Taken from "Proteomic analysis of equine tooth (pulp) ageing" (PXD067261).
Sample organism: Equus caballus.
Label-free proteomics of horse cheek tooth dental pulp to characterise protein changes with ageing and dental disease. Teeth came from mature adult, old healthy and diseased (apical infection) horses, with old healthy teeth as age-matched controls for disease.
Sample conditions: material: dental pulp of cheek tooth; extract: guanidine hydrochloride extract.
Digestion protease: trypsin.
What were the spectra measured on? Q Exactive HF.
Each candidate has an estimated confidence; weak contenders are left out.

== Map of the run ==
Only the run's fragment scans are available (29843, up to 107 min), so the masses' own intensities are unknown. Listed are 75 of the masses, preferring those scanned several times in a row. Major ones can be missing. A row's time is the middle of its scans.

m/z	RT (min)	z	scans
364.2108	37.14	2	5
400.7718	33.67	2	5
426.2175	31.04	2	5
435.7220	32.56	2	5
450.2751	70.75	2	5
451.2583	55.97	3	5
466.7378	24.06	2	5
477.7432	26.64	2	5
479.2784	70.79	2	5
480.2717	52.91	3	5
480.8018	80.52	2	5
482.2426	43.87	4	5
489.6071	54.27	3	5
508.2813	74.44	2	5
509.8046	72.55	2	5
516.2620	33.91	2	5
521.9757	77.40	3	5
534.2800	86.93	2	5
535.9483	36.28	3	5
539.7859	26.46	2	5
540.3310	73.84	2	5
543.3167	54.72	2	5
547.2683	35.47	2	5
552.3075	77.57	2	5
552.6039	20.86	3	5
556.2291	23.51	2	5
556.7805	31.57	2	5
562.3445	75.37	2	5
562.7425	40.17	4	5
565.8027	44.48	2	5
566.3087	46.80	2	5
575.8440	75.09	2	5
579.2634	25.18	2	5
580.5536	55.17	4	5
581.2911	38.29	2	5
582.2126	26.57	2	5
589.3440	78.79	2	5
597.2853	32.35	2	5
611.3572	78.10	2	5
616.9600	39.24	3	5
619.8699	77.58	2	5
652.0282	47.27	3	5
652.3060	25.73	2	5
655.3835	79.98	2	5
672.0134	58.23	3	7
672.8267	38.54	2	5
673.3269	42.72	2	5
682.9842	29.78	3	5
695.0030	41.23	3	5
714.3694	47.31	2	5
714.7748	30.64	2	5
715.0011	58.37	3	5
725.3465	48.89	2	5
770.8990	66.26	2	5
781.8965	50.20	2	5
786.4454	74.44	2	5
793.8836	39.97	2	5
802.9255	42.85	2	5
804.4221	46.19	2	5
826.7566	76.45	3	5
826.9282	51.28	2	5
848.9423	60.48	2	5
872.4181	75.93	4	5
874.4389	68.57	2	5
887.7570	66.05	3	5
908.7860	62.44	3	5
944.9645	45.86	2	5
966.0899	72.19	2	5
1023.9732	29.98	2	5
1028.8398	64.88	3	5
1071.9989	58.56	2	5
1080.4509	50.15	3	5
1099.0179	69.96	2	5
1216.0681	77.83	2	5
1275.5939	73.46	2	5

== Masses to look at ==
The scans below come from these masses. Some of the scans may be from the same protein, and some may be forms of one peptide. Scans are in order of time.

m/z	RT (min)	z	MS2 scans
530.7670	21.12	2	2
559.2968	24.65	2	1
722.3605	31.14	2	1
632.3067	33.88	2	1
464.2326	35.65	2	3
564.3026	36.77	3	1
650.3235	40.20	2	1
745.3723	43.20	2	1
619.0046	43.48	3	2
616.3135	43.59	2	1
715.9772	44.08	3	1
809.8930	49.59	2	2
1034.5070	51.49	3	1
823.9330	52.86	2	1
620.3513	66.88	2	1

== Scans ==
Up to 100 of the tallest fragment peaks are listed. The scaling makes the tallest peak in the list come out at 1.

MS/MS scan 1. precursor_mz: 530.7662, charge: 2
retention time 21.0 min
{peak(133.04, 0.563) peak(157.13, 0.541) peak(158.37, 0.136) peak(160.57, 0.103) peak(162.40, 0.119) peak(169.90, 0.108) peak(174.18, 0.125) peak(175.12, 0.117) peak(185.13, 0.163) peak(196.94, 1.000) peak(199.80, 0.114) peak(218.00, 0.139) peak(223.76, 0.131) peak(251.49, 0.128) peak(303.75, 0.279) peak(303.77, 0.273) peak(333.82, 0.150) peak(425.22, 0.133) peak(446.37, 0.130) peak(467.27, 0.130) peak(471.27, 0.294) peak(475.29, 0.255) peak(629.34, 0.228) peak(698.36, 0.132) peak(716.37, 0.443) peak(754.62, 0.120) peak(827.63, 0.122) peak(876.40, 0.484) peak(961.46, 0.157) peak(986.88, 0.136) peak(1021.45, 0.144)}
Fragment assignments:
ion	m/z
y1 +R	175.12
y4 +PAQ	471.27
y6 +GT	629.34
y7 +S	716.37
y8 +C(+57.02)	876.40
b2 +AL	185.13
y7-H2O	698.36
a2	157.13
immonium C(cam)	133.04
Best candidate: ALC(+57.02)SGTPAQR 99%
Protein: Thymidine phosphorylase (TYMP, A0A9L0T2D6)

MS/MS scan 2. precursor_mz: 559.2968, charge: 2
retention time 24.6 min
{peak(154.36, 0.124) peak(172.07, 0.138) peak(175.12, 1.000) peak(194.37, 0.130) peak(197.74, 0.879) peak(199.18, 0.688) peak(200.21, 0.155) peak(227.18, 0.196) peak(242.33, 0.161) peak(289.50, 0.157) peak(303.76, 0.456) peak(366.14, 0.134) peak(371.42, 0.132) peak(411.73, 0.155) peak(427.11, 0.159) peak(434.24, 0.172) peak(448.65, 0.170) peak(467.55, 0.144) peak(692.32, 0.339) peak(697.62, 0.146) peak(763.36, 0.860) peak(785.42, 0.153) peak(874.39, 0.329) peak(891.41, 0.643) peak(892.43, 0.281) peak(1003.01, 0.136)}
Fragment assignments:
ion	m/z
y1 +R	175.12
y4 +STA	434.24
y6 +EE	692.32
y7 +A	763.36
y8 +Q	891.41
b2 +IL	227.18
y8-NH3	874.39
a2	199.18
Best candidate: ILQAEESTAR 99%
Protein: Cytoskeleton associated protein 4 (CKAP4, F6VUR4)

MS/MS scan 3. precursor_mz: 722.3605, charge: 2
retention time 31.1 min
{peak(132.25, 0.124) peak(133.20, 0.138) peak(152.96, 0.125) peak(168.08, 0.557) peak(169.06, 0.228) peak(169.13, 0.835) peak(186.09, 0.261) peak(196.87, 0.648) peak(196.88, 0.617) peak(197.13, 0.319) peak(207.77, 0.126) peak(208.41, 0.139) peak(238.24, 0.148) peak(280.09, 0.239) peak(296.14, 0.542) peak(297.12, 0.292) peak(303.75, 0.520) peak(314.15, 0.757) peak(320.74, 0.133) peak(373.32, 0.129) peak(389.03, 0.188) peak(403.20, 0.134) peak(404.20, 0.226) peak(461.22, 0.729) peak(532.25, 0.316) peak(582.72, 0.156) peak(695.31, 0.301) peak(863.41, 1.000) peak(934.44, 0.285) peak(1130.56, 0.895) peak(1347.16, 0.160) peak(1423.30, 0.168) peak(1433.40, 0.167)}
Fragment assignments:
ion	m/z
y3 +PC(+57.02)K	404.20
y4 +G	461.22
y5 +A	532.25
y6 +Y	695.31
y8 +PA	863.41
y9 +A	934.44
y11 +PV	1130.56
b2 +QG	186.09
b3 +Q	314.15
b2-H2O	168.08
b2-NH3	169.06
b3-H2O	296.14
b3-NH3	297.12
internal PV-CO	169.13
internal PV	197.13
internal APAY	403.20
Best candidate: QGQPVAPAYAGPC(+57.02)K 99%
Protein: Inositol-3-phosphate synthase 1 (ISYNA1, H9H004)

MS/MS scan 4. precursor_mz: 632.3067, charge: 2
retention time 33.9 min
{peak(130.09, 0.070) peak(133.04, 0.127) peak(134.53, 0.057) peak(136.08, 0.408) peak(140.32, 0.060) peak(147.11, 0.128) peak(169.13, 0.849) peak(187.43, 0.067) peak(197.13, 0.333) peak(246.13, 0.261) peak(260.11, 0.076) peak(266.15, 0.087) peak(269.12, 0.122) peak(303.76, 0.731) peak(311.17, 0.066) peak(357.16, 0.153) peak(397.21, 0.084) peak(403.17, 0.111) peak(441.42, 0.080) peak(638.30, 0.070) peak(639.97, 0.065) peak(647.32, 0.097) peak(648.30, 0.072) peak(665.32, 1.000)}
Fragment assignments:
ion	m/z
y1 +K	147.11
y3 +SY	397.21
y6 +PGN	665.32
b2 +PV	197.13
b3 +C(+57.02)	357.16
y1-NH3	130.09
y6-H2O	647.32
y6-NH3	648.30
a2	169.13
internal VC(+57.02)	260.11
internal PGN	269.12
internal C(+57.02)LE	403.17
immonium C(cam)	133.04
immonium Y	136.08
Best candidate: PVC(+57.02)LEPGNSYK 99%
Protein: Laminin subunit beta 2 (LAMB2, F7BK38)

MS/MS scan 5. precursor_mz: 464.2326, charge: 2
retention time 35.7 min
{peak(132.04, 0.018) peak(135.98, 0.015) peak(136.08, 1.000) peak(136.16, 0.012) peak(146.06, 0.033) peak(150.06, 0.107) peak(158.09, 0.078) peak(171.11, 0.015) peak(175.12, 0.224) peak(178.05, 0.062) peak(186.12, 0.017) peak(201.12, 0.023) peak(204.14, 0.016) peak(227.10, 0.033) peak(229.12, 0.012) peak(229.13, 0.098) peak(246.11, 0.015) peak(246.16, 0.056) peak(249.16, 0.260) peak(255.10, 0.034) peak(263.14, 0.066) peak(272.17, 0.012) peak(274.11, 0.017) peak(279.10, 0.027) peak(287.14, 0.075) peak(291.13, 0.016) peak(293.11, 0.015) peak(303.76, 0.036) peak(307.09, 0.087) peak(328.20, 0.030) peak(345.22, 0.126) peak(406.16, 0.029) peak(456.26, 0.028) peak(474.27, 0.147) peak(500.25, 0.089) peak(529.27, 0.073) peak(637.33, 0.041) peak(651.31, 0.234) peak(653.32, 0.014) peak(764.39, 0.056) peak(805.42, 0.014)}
Fragment assignments:
ion	m/z
y1 +R	175.12
y2 +A	246.16
y5 +EFE	651.31
y6 +L	764.39
y1-NH3	158.09
y2-NH3	229.13
a2	249.16
internal EFE	406.16
immonium Y	136.08
Best candidate: YLEFEAR 95%
Protein: Interleukin-2 receptor subunit beta (IL2RB, A0A9L0STH3)

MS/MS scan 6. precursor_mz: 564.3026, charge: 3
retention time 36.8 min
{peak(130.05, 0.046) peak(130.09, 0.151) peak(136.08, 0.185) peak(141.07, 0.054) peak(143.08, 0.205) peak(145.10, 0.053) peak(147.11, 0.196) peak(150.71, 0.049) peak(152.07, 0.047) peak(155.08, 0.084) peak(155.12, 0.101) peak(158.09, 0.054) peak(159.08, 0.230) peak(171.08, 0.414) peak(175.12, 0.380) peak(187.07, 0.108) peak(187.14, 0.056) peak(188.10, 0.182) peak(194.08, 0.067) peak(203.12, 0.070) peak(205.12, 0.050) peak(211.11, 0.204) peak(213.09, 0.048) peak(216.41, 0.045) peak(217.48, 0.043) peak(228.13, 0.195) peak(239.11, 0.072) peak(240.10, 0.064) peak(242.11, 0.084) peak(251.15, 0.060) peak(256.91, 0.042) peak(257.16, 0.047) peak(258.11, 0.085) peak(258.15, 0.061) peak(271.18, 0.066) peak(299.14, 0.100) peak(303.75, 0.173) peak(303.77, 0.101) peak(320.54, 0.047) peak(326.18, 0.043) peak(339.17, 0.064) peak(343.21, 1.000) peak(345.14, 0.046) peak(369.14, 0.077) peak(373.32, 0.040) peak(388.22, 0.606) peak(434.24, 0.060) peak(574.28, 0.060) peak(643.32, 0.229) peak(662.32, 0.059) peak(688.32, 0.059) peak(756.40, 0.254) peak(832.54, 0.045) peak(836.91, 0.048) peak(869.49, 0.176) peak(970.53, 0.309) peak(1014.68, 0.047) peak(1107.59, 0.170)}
Fragment assignments:
ion	m/z
y1 +R	175.12
y3 +PA	343.21
y6 +GQD	643.32
y7 +L	756.40
y8 +L	869.49
y9 +T	970.53
y10 +H	1107.59
b2 +VQ	228.13
y1-NH3	158.09
y3-NH3	326.18
b2-NH3	211.11
b3-H2O	339.17
Best candidate: VQEQVHTLLGQDPAR 99%
Protein: Cytoskeleton associated protein 4 (CKAP4, F6VUR4)

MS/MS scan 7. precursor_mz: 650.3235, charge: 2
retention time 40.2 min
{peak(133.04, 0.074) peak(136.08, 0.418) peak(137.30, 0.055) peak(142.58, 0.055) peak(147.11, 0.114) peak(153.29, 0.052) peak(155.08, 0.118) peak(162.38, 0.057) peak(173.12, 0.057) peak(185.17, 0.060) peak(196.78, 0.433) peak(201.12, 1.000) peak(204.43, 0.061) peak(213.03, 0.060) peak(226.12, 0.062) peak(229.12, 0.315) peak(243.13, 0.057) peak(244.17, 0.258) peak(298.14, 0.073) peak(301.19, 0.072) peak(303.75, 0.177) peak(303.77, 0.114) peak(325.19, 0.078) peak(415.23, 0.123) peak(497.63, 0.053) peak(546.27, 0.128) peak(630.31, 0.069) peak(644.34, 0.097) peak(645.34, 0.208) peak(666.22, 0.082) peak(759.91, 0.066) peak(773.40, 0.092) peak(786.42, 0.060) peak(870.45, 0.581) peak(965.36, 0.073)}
Fragment assignments:
ion	m/z
y1 +K	147.11
y2 +P	244.17
y4 +GN	415.23
y5 +M	546.27
y6 +V	645.34
y8 +GA	773.40
y9 +P	870.45
b2 +DL	229.12
b3-H2O	298.14
a2	201.12
internal PG	155.08
internal PGA	226.12
internal PGAV	325.19
Best candidate: DLSNPGAVMGNPK 99%
Protein: Hemoglobin subunit beta (HBB, P02062) (or a close relative)

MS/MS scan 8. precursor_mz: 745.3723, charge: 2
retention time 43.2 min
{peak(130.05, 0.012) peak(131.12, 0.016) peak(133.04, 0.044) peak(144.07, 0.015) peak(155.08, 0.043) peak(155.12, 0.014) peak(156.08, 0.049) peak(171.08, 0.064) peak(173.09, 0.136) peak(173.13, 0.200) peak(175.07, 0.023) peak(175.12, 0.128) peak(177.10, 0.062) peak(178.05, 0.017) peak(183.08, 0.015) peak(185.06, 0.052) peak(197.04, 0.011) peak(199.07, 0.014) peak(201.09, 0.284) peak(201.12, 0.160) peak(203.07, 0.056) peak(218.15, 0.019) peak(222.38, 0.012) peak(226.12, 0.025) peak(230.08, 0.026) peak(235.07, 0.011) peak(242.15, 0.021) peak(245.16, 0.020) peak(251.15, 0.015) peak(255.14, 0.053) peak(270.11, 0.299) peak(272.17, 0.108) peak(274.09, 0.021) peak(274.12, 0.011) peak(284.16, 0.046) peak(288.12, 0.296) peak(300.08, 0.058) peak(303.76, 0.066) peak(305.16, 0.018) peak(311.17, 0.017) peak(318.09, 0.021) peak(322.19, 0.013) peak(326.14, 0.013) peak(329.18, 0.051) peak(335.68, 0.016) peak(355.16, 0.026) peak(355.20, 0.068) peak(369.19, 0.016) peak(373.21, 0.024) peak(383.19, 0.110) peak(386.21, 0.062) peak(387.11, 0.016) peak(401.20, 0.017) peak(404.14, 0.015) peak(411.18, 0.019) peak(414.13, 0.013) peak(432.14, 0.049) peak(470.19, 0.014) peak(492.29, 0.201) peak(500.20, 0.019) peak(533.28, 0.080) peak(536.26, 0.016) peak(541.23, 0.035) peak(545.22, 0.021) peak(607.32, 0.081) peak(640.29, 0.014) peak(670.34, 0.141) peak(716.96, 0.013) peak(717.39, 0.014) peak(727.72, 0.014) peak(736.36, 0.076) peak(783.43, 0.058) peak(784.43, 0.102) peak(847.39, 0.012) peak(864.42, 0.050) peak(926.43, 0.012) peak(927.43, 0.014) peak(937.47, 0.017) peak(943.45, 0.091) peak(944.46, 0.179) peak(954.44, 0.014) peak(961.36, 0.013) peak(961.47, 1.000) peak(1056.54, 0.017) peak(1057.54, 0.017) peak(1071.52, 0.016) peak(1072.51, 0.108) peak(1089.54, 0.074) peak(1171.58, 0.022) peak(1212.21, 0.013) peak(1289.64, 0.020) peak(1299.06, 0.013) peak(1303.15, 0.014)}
Fragment assignments:
ion	m/z
y1 +R	175.12
y2 +F	322.19
y4 +AV	492.29
y5 +D	607.32
y6 +E	736.36
y7 +Q	864.42
y8 +P	961.47
y9 +Q	1089.54
y11 +SL	1289.64
b2 +AE	201.09
b3 +S	288.12
b4 +L	401.20
y2-NH3	305.16
y7-NH3	847.39
y8-H2O	943.45
y9-H2O	1071.52
y9-NH3	1072.51
y9-H2O++	536.26
b2-H2O	183.08
b3-H2O	270.11
b4-H2O	383.19
a2	173.09
a4	373.21
internal SL-CO	173.13
internal SL	201.12
internal QP	226.12
internal LQ	242.15
internal SLQ-H2O	311.17
internal SLQ	329.18
internal PQE	355.16
internal PQED	470.19
internal PQEDA	541.23
internal PQEDAV	640.29
Best candidate: AESLQPQEDAVFR 99%
Protein: Cytoskeleton associated protein 4 (CKAP4, F6VUR4)
Another precursor seems to contribute: DSDNLC(+57.02)LHFNPR (2+, m/z 744.34): b2 203.07, y2 272.17, b3 318.09, y3 386.21, b4 432.14, y4 533.28, b5 545.22, y5 670.34, y6 783.43, y8 1056.54

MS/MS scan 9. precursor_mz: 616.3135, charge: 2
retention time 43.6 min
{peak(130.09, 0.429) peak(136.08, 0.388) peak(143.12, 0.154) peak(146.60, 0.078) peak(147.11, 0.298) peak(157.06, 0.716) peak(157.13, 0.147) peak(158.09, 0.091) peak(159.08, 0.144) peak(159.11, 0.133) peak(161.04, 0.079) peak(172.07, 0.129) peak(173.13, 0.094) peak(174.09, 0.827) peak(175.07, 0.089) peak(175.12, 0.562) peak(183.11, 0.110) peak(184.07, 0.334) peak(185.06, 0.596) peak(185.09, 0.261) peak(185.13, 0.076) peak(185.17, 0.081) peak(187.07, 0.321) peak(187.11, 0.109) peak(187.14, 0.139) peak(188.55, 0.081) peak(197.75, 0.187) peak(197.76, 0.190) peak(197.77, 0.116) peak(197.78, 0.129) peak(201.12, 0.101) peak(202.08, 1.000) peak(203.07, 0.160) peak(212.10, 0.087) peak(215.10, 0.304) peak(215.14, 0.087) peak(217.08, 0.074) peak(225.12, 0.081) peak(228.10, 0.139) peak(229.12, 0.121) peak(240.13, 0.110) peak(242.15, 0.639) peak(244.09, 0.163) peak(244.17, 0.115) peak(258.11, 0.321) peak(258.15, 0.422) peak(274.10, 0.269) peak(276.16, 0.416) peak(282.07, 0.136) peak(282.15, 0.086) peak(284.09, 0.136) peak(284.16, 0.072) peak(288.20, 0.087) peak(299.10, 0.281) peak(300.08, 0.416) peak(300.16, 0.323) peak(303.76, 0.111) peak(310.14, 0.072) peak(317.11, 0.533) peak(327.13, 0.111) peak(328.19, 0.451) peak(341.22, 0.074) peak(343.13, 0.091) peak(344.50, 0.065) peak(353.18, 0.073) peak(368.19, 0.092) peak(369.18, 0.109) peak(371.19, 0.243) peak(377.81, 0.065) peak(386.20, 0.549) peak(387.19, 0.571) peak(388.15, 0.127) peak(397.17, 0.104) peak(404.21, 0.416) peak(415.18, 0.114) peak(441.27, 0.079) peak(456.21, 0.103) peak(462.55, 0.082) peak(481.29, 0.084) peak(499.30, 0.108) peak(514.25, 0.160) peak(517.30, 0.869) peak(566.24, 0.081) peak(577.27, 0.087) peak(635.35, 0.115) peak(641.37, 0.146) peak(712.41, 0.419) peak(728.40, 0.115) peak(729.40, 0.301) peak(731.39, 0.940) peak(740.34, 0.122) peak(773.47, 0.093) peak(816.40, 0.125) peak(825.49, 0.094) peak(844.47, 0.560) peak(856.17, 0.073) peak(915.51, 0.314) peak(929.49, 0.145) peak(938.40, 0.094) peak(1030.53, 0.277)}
Fragment assignments:
ion	m/z
y1 +K	147.11
y2 +E	276.16
y3 +Q	404.21
y4 +L	517.30
y6 +DV	731.39
y7 +L	844.47
y8 +A	915.51
y9 +D	1030.53
b2 +NS	202.08
b3 +D	317.11
b4 +A	388.15
y1-NH3	130.09
y2-H2O	258.15
y3-H2O	386.20
y3-NH3	387.19
b2-H2O	184.07
b2-NH3	185.06
b3-H2O	299.10
b3-NH3	300.08
a2	174.09
internal AL-CO	157.13
internal DA-CO	159.08
internal SD-CO	175.07
internal AL	185.13
internal DA	187.07
internal DV-CO	187.11
internal LD-CO	201.12
internal SD	203.07
internal DV	215.10
internal LD	229.12
internal LQ	242.15
internal QE	258.11
internal SDA	274.10
internal DAL	300.16
internal LDV	328.19
internal VLQ	341.22
internal LQE-H2O	353.18
internal LQE	371.19
internal DALD	415.18
internal LDVL	441.27
Best candidate: NSDALDVLQEK 99%
Protein: Cytoskeleton associated protein 4 (CKAP4, F6VUR4)

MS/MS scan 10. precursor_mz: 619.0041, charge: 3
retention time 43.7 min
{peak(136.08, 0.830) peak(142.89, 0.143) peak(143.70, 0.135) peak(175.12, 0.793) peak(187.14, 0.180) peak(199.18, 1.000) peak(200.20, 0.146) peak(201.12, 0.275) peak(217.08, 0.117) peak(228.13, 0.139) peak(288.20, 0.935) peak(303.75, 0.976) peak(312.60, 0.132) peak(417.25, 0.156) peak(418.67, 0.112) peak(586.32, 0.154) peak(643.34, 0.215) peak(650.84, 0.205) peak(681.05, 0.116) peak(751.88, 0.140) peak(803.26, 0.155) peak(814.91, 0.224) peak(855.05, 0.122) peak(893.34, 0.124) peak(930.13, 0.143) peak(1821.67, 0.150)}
Fragment assignments:
ion	m/z
y1 +R	175.12
y2 +I	288.20
y3 +E	417.25
y5 +PE	643.34
y10++	586.32
y11++ +E	650.84
y14++ +QAE	814.91
a2	199.18
internal ES	217.08
Best candidate: ILQAEESTARLPEEIR 90%
Protein: Cytoskeleton associated protein 4 (CKAP4, F6VUR4)

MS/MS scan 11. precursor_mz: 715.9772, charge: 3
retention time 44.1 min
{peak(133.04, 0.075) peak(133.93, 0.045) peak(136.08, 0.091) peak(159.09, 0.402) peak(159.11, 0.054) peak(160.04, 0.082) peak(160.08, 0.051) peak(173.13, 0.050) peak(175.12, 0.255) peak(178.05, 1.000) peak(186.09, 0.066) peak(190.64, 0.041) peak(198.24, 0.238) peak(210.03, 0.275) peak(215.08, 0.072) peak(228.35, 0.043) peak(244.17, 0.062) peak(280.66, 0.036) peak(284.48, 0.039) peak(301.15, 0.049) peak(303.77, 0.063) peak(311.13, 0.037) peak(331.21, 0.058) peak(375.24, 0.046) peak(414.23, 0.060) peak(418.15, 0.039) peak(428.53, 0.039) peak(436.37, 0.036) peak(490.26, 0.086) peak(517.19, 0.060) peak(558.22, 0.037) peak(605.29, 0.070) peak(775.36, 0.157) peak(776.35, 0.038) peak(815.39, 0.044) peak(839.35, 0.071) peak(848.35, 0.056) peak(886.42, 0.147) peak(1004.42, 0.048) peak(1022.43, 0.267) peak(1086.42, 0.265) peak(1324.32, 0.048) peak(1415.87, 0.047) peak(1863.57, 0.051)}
Fragment assignments:
ion	m/z
y1 +R	175.12
y3 +TV	375.24
y4 +D	490.26
y5 +D	605.29
y7 +SM(+15.99)	839.35
y9 +SC(+57.02)	1086.42
b8	848.35
y7-CH4SO	775.36
y9-CH4SO	1022.43
b2-H2O	215.08
b5-H2O	558.22
immonium C(cam)	133.04
Best candidate: MTVDESGQLVSC(+57.02)SM(+15.99)DDTVR 90%
Protein: WD repeat-containing protein 1 (WDR1, F6Z8W0)

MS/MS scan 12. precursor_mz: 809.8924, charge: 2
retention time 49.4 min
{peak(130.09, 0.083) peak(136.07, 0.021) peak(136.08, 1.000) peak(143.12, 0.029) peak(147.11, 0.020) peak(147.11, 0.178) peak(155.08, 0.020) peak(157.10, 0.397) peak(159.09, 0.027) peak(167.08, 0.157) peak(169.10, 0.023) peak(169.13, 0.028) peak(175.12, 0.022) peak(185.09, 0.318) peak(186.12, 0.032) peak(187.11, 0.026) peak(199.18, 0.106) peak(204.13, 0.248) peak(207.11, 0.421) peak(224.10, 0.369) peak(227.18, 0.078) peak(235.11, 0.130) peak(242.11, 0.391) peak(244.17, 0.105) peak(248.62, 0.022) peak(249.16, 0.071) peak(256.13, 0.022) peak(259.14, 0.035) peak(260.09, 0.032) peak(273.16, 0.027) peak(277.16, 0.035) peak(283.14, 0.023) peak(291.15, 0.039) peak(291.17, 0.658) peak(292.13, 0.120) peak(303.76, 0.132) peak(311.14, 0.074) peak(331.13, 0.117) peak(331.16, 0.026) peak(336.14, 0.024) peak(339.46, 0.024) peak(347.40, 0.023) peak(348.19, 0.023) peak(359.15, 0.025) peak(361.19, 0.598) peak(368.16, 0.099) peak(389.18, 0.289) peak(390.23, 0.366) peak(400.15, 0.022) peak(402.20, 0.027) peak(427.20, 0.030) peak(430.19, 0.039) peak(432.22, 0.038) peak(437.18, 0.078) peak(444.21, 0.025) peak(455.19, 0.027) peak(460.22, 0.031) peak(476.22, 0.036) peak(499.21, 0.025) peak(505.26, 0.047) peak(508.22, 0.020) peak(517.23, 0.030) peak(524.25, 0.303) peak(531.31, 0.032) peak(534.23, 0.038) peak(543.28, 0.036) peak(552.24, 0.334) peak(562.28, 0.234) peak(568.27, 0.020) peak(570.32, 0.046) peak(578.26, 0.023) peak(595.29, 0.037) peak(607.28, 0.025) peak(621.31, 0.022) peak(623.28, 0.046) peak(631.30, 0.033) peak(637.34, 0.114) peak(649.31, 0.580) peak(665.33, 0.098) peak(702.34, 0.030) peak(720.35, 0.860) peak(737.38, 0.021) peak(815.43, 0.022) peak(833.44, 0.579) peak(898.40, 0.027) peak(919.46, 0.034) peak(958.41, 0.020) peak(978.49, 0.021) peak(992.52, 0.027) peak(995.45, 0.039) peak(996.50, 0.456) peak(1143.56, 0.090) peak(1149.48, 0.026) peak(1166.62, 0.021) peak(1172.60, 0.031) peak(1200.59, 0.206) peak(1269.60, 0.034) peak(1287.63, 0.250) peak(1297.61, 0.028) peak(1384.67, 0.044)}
Fragment assignments:
ion	m/z
y1 +K	147.11
y2 +G	204.13
y3 +S	291.17
y4 +V	390.23
y5 +D	505.26
y6 +G	562.28
y7 +S	649.31
y8 +A	720.35
y9 +I	833.44
y10 +Y	996.50
y11 +F	1143.56
y12 +G	1200.59
y13 +S	1287.63
y14 +P	1384.67
b2 +YA	235.11
b5 +PSG	476.22
b6 +F	623.28
y1-NH3	130.09
y2-H2O	186.12
y2-NH3	187.11
y3-H2O	273.16
y7-H2O	631.30
y8-H2O	702.34
y9-H2O	815.43
y10-H2O	978.49
a2	207.11
a6	595.29
internal PS-CO	157.10
internal PS-H2O	167.08
internal AP	169.10
internal PS	185.09
internal PSG-H2O	224.10
internal PSG	242.11
internal YI-CO	249.16
internal APS	256.13
internal SGD	260.09
internal YI	277.16
internal FY-CO	283.14
internal SGF	292.13
internal FY	311.14
internal ASGD	331.13
internal YIA	348.19
internal SGDV	359.15
internal GFY	368.16
internal PSGF	389.18
internal SGFY	455.19
internal PSGFY	552.24
internal PSGFYI	665.33
immonium Y	136.08
Best candidate: YAPSGFYIASGDVSGK 99%
Protein: WD repeat-containing protein 1 (WDR1, F6Z8W0)

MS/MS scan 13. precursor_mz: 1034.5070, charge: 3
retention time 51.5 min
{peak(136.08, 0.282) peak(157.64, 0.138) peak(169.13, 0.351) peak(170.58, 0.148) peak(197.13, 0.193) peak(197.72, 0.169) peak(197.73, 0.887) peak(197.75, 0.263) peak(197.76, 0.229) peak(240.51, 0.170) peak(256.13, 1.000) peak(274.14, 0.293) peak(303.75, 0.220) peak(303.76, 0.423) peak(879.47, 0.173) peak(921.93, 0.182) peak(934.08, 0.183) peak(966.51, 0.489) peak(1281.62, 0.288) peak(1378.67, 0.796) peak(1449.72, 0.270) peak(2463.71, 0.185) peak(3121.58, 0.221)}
Fragment assignments:
ion	m/z
y8	966.51
y11 +GEE	1281.62
y12 +P	1378.67
y13 +A	1449.72
b3 +SSV	274.14
b3-H2O	256.13
internal PV-CO	169.13
internal PV	197.13
immonium Y	136.08
Best candidate: SSVVDDM(+15.99)VQSNPVLYAPGEEPNHC(+57.02)VVIK as its M+2 isotope 35%; alternatively SSVVDDMVQSNP(+15.99)VLYAPGEEPNHC(+57.02)VVIK as its M+2 isotope 20%
Localization is not certain.
Protein: Inositol-3-phosphate synthase 1 (ISYNA1, H9H004), if the peptide is right

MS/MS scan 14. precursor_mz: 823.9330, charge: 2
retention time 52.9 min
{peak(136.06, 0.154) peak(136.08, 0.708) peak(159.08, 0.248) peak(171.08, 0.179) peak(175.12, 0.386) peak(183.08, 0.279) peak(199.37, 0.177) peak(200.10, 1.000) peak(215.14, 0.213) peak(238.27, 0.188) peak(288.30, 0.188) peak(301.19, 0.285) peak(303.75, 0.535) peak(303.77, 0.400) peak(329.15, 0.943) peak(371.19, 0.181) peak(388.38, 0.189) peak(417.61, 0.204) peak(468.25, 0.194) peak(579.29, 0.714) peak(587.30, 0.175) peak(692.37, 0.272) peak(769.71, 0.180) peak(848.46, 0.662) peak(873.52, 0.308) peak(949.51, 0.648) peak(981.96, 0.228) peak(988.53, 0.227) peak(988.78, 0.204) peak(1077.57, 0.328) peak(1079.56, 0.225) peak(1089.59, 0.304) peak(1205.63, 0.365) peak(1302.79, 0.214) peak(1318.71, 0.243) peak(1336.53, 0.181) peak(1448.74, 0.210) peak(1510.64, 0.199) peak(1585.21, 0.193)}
Fragment assignments:
ion	m/z
y1 +R	175.12
y5	579.29
y6 +L	692.37
y8 +GV	848.46
y9 +T	949.51
y10 +Q	1077.57
y11 +Q	1205.63
y12 +L	1318.71
b2 +AQ	200.10
b3 +E	329.15
b2-NH3	183.08
internal TG	159.08
internal QEL	371.19
Best candidate: AQELQQTGVLGAFER 99%
Protein: Laminin subunit beta 2 (LAMB2, F7BK38)

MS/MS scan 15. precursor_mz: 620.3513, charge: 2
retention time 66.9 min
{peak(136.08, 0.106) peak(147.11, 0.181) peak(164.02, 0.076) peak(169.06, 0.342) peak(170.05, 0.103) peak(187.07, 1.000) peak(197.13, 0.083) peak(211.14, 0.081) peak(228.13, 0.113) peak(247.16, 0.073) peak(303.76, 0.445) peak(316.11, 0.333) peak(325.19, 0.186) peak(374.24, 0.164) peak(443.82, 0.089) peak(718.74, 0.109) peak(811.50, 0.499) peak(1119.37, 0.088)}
Fragment assignments:
ion	m/z
y1 +K	147.11
y3 +NI	374.24
y7	811.50
b2 +(+42.01)-SG	187.07
b3 +E	316.11
b2-H2O	169.06
internal LP	211.14
internal LN	228.13
internal PLN	325.19
Best candidate: (+42.01)-SGELPLNINIK 99%
Protein: Sidoreflexin (SFXN1, A0A9L0R0H0)

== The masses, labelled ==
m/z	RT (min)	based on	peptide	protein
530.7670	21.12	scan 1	ALC(+57.02)SGTPAQR	TYMP
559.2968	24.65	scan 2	ILQAEESTAR	CKAP4
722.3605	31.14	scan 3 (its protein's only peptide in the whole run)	QGQPVAPAYAGPC(+57.02)K	ISYNA1 (rests on one peptide)
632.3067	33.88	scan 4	PVC(+57.02)LEPGNSYK	LAMB2
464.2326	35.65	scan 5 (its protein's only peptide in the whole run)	YLEFEAR	IL2RB (rests on one peptide)
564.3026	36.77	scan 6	VQEQVHTLLGQDPAR	CKAP4
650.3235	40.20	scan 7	DLSNPGAVMGNPK	HBB (or a close relative)
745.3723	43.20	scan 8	AESLQPQEDAVFR	CKAP4
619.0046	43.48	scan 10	ILQAEESTARLPEEIR	CKAP4
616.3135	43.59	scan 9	NSDALDVLQEK	CKAP4
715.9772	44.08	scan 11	MTVDESGQLVSC(+57.02)SM(+15.99)DDTVR	WDR1
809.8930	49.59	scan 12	YAPSGFYIASGDVSGK	WDR1
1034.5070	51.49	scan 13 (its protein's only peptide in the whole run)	SSVVDDM(+15.99)VQSNPVLYAPGEEPNHC(+57.02)VVIK as its M+2 isotope (only a guess)	ISYNA1, if the peptide is right (rests on one peptide)
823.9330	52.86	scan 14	AQELQQTGVLGAFER	LAMB2
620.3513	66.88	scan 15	(+42.01)-SGELPLNINIK	SFXN1

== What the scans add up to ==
- Scans 2, 6, 8, 9 and 10: 5 peptides of Cytoskeleton associated protein 4 (CKAP4, F6VUR4). These scans cover residues 339-354, 365-388 and 490-504 of its 586 residues.
- Scans 4 and 14: 2 peptides of Laminin subunit beta 2 (LAMB2, F7BK38). These scans cover residues 718-728 and 1253-1267 of its 1836 residues.
- Scans 11 and 12: 2 peptides of WD repeat-containing protein 1 (WDR1, F6Z8W0). These scans cover residues 66-81 and 371-389 of its 606 residues.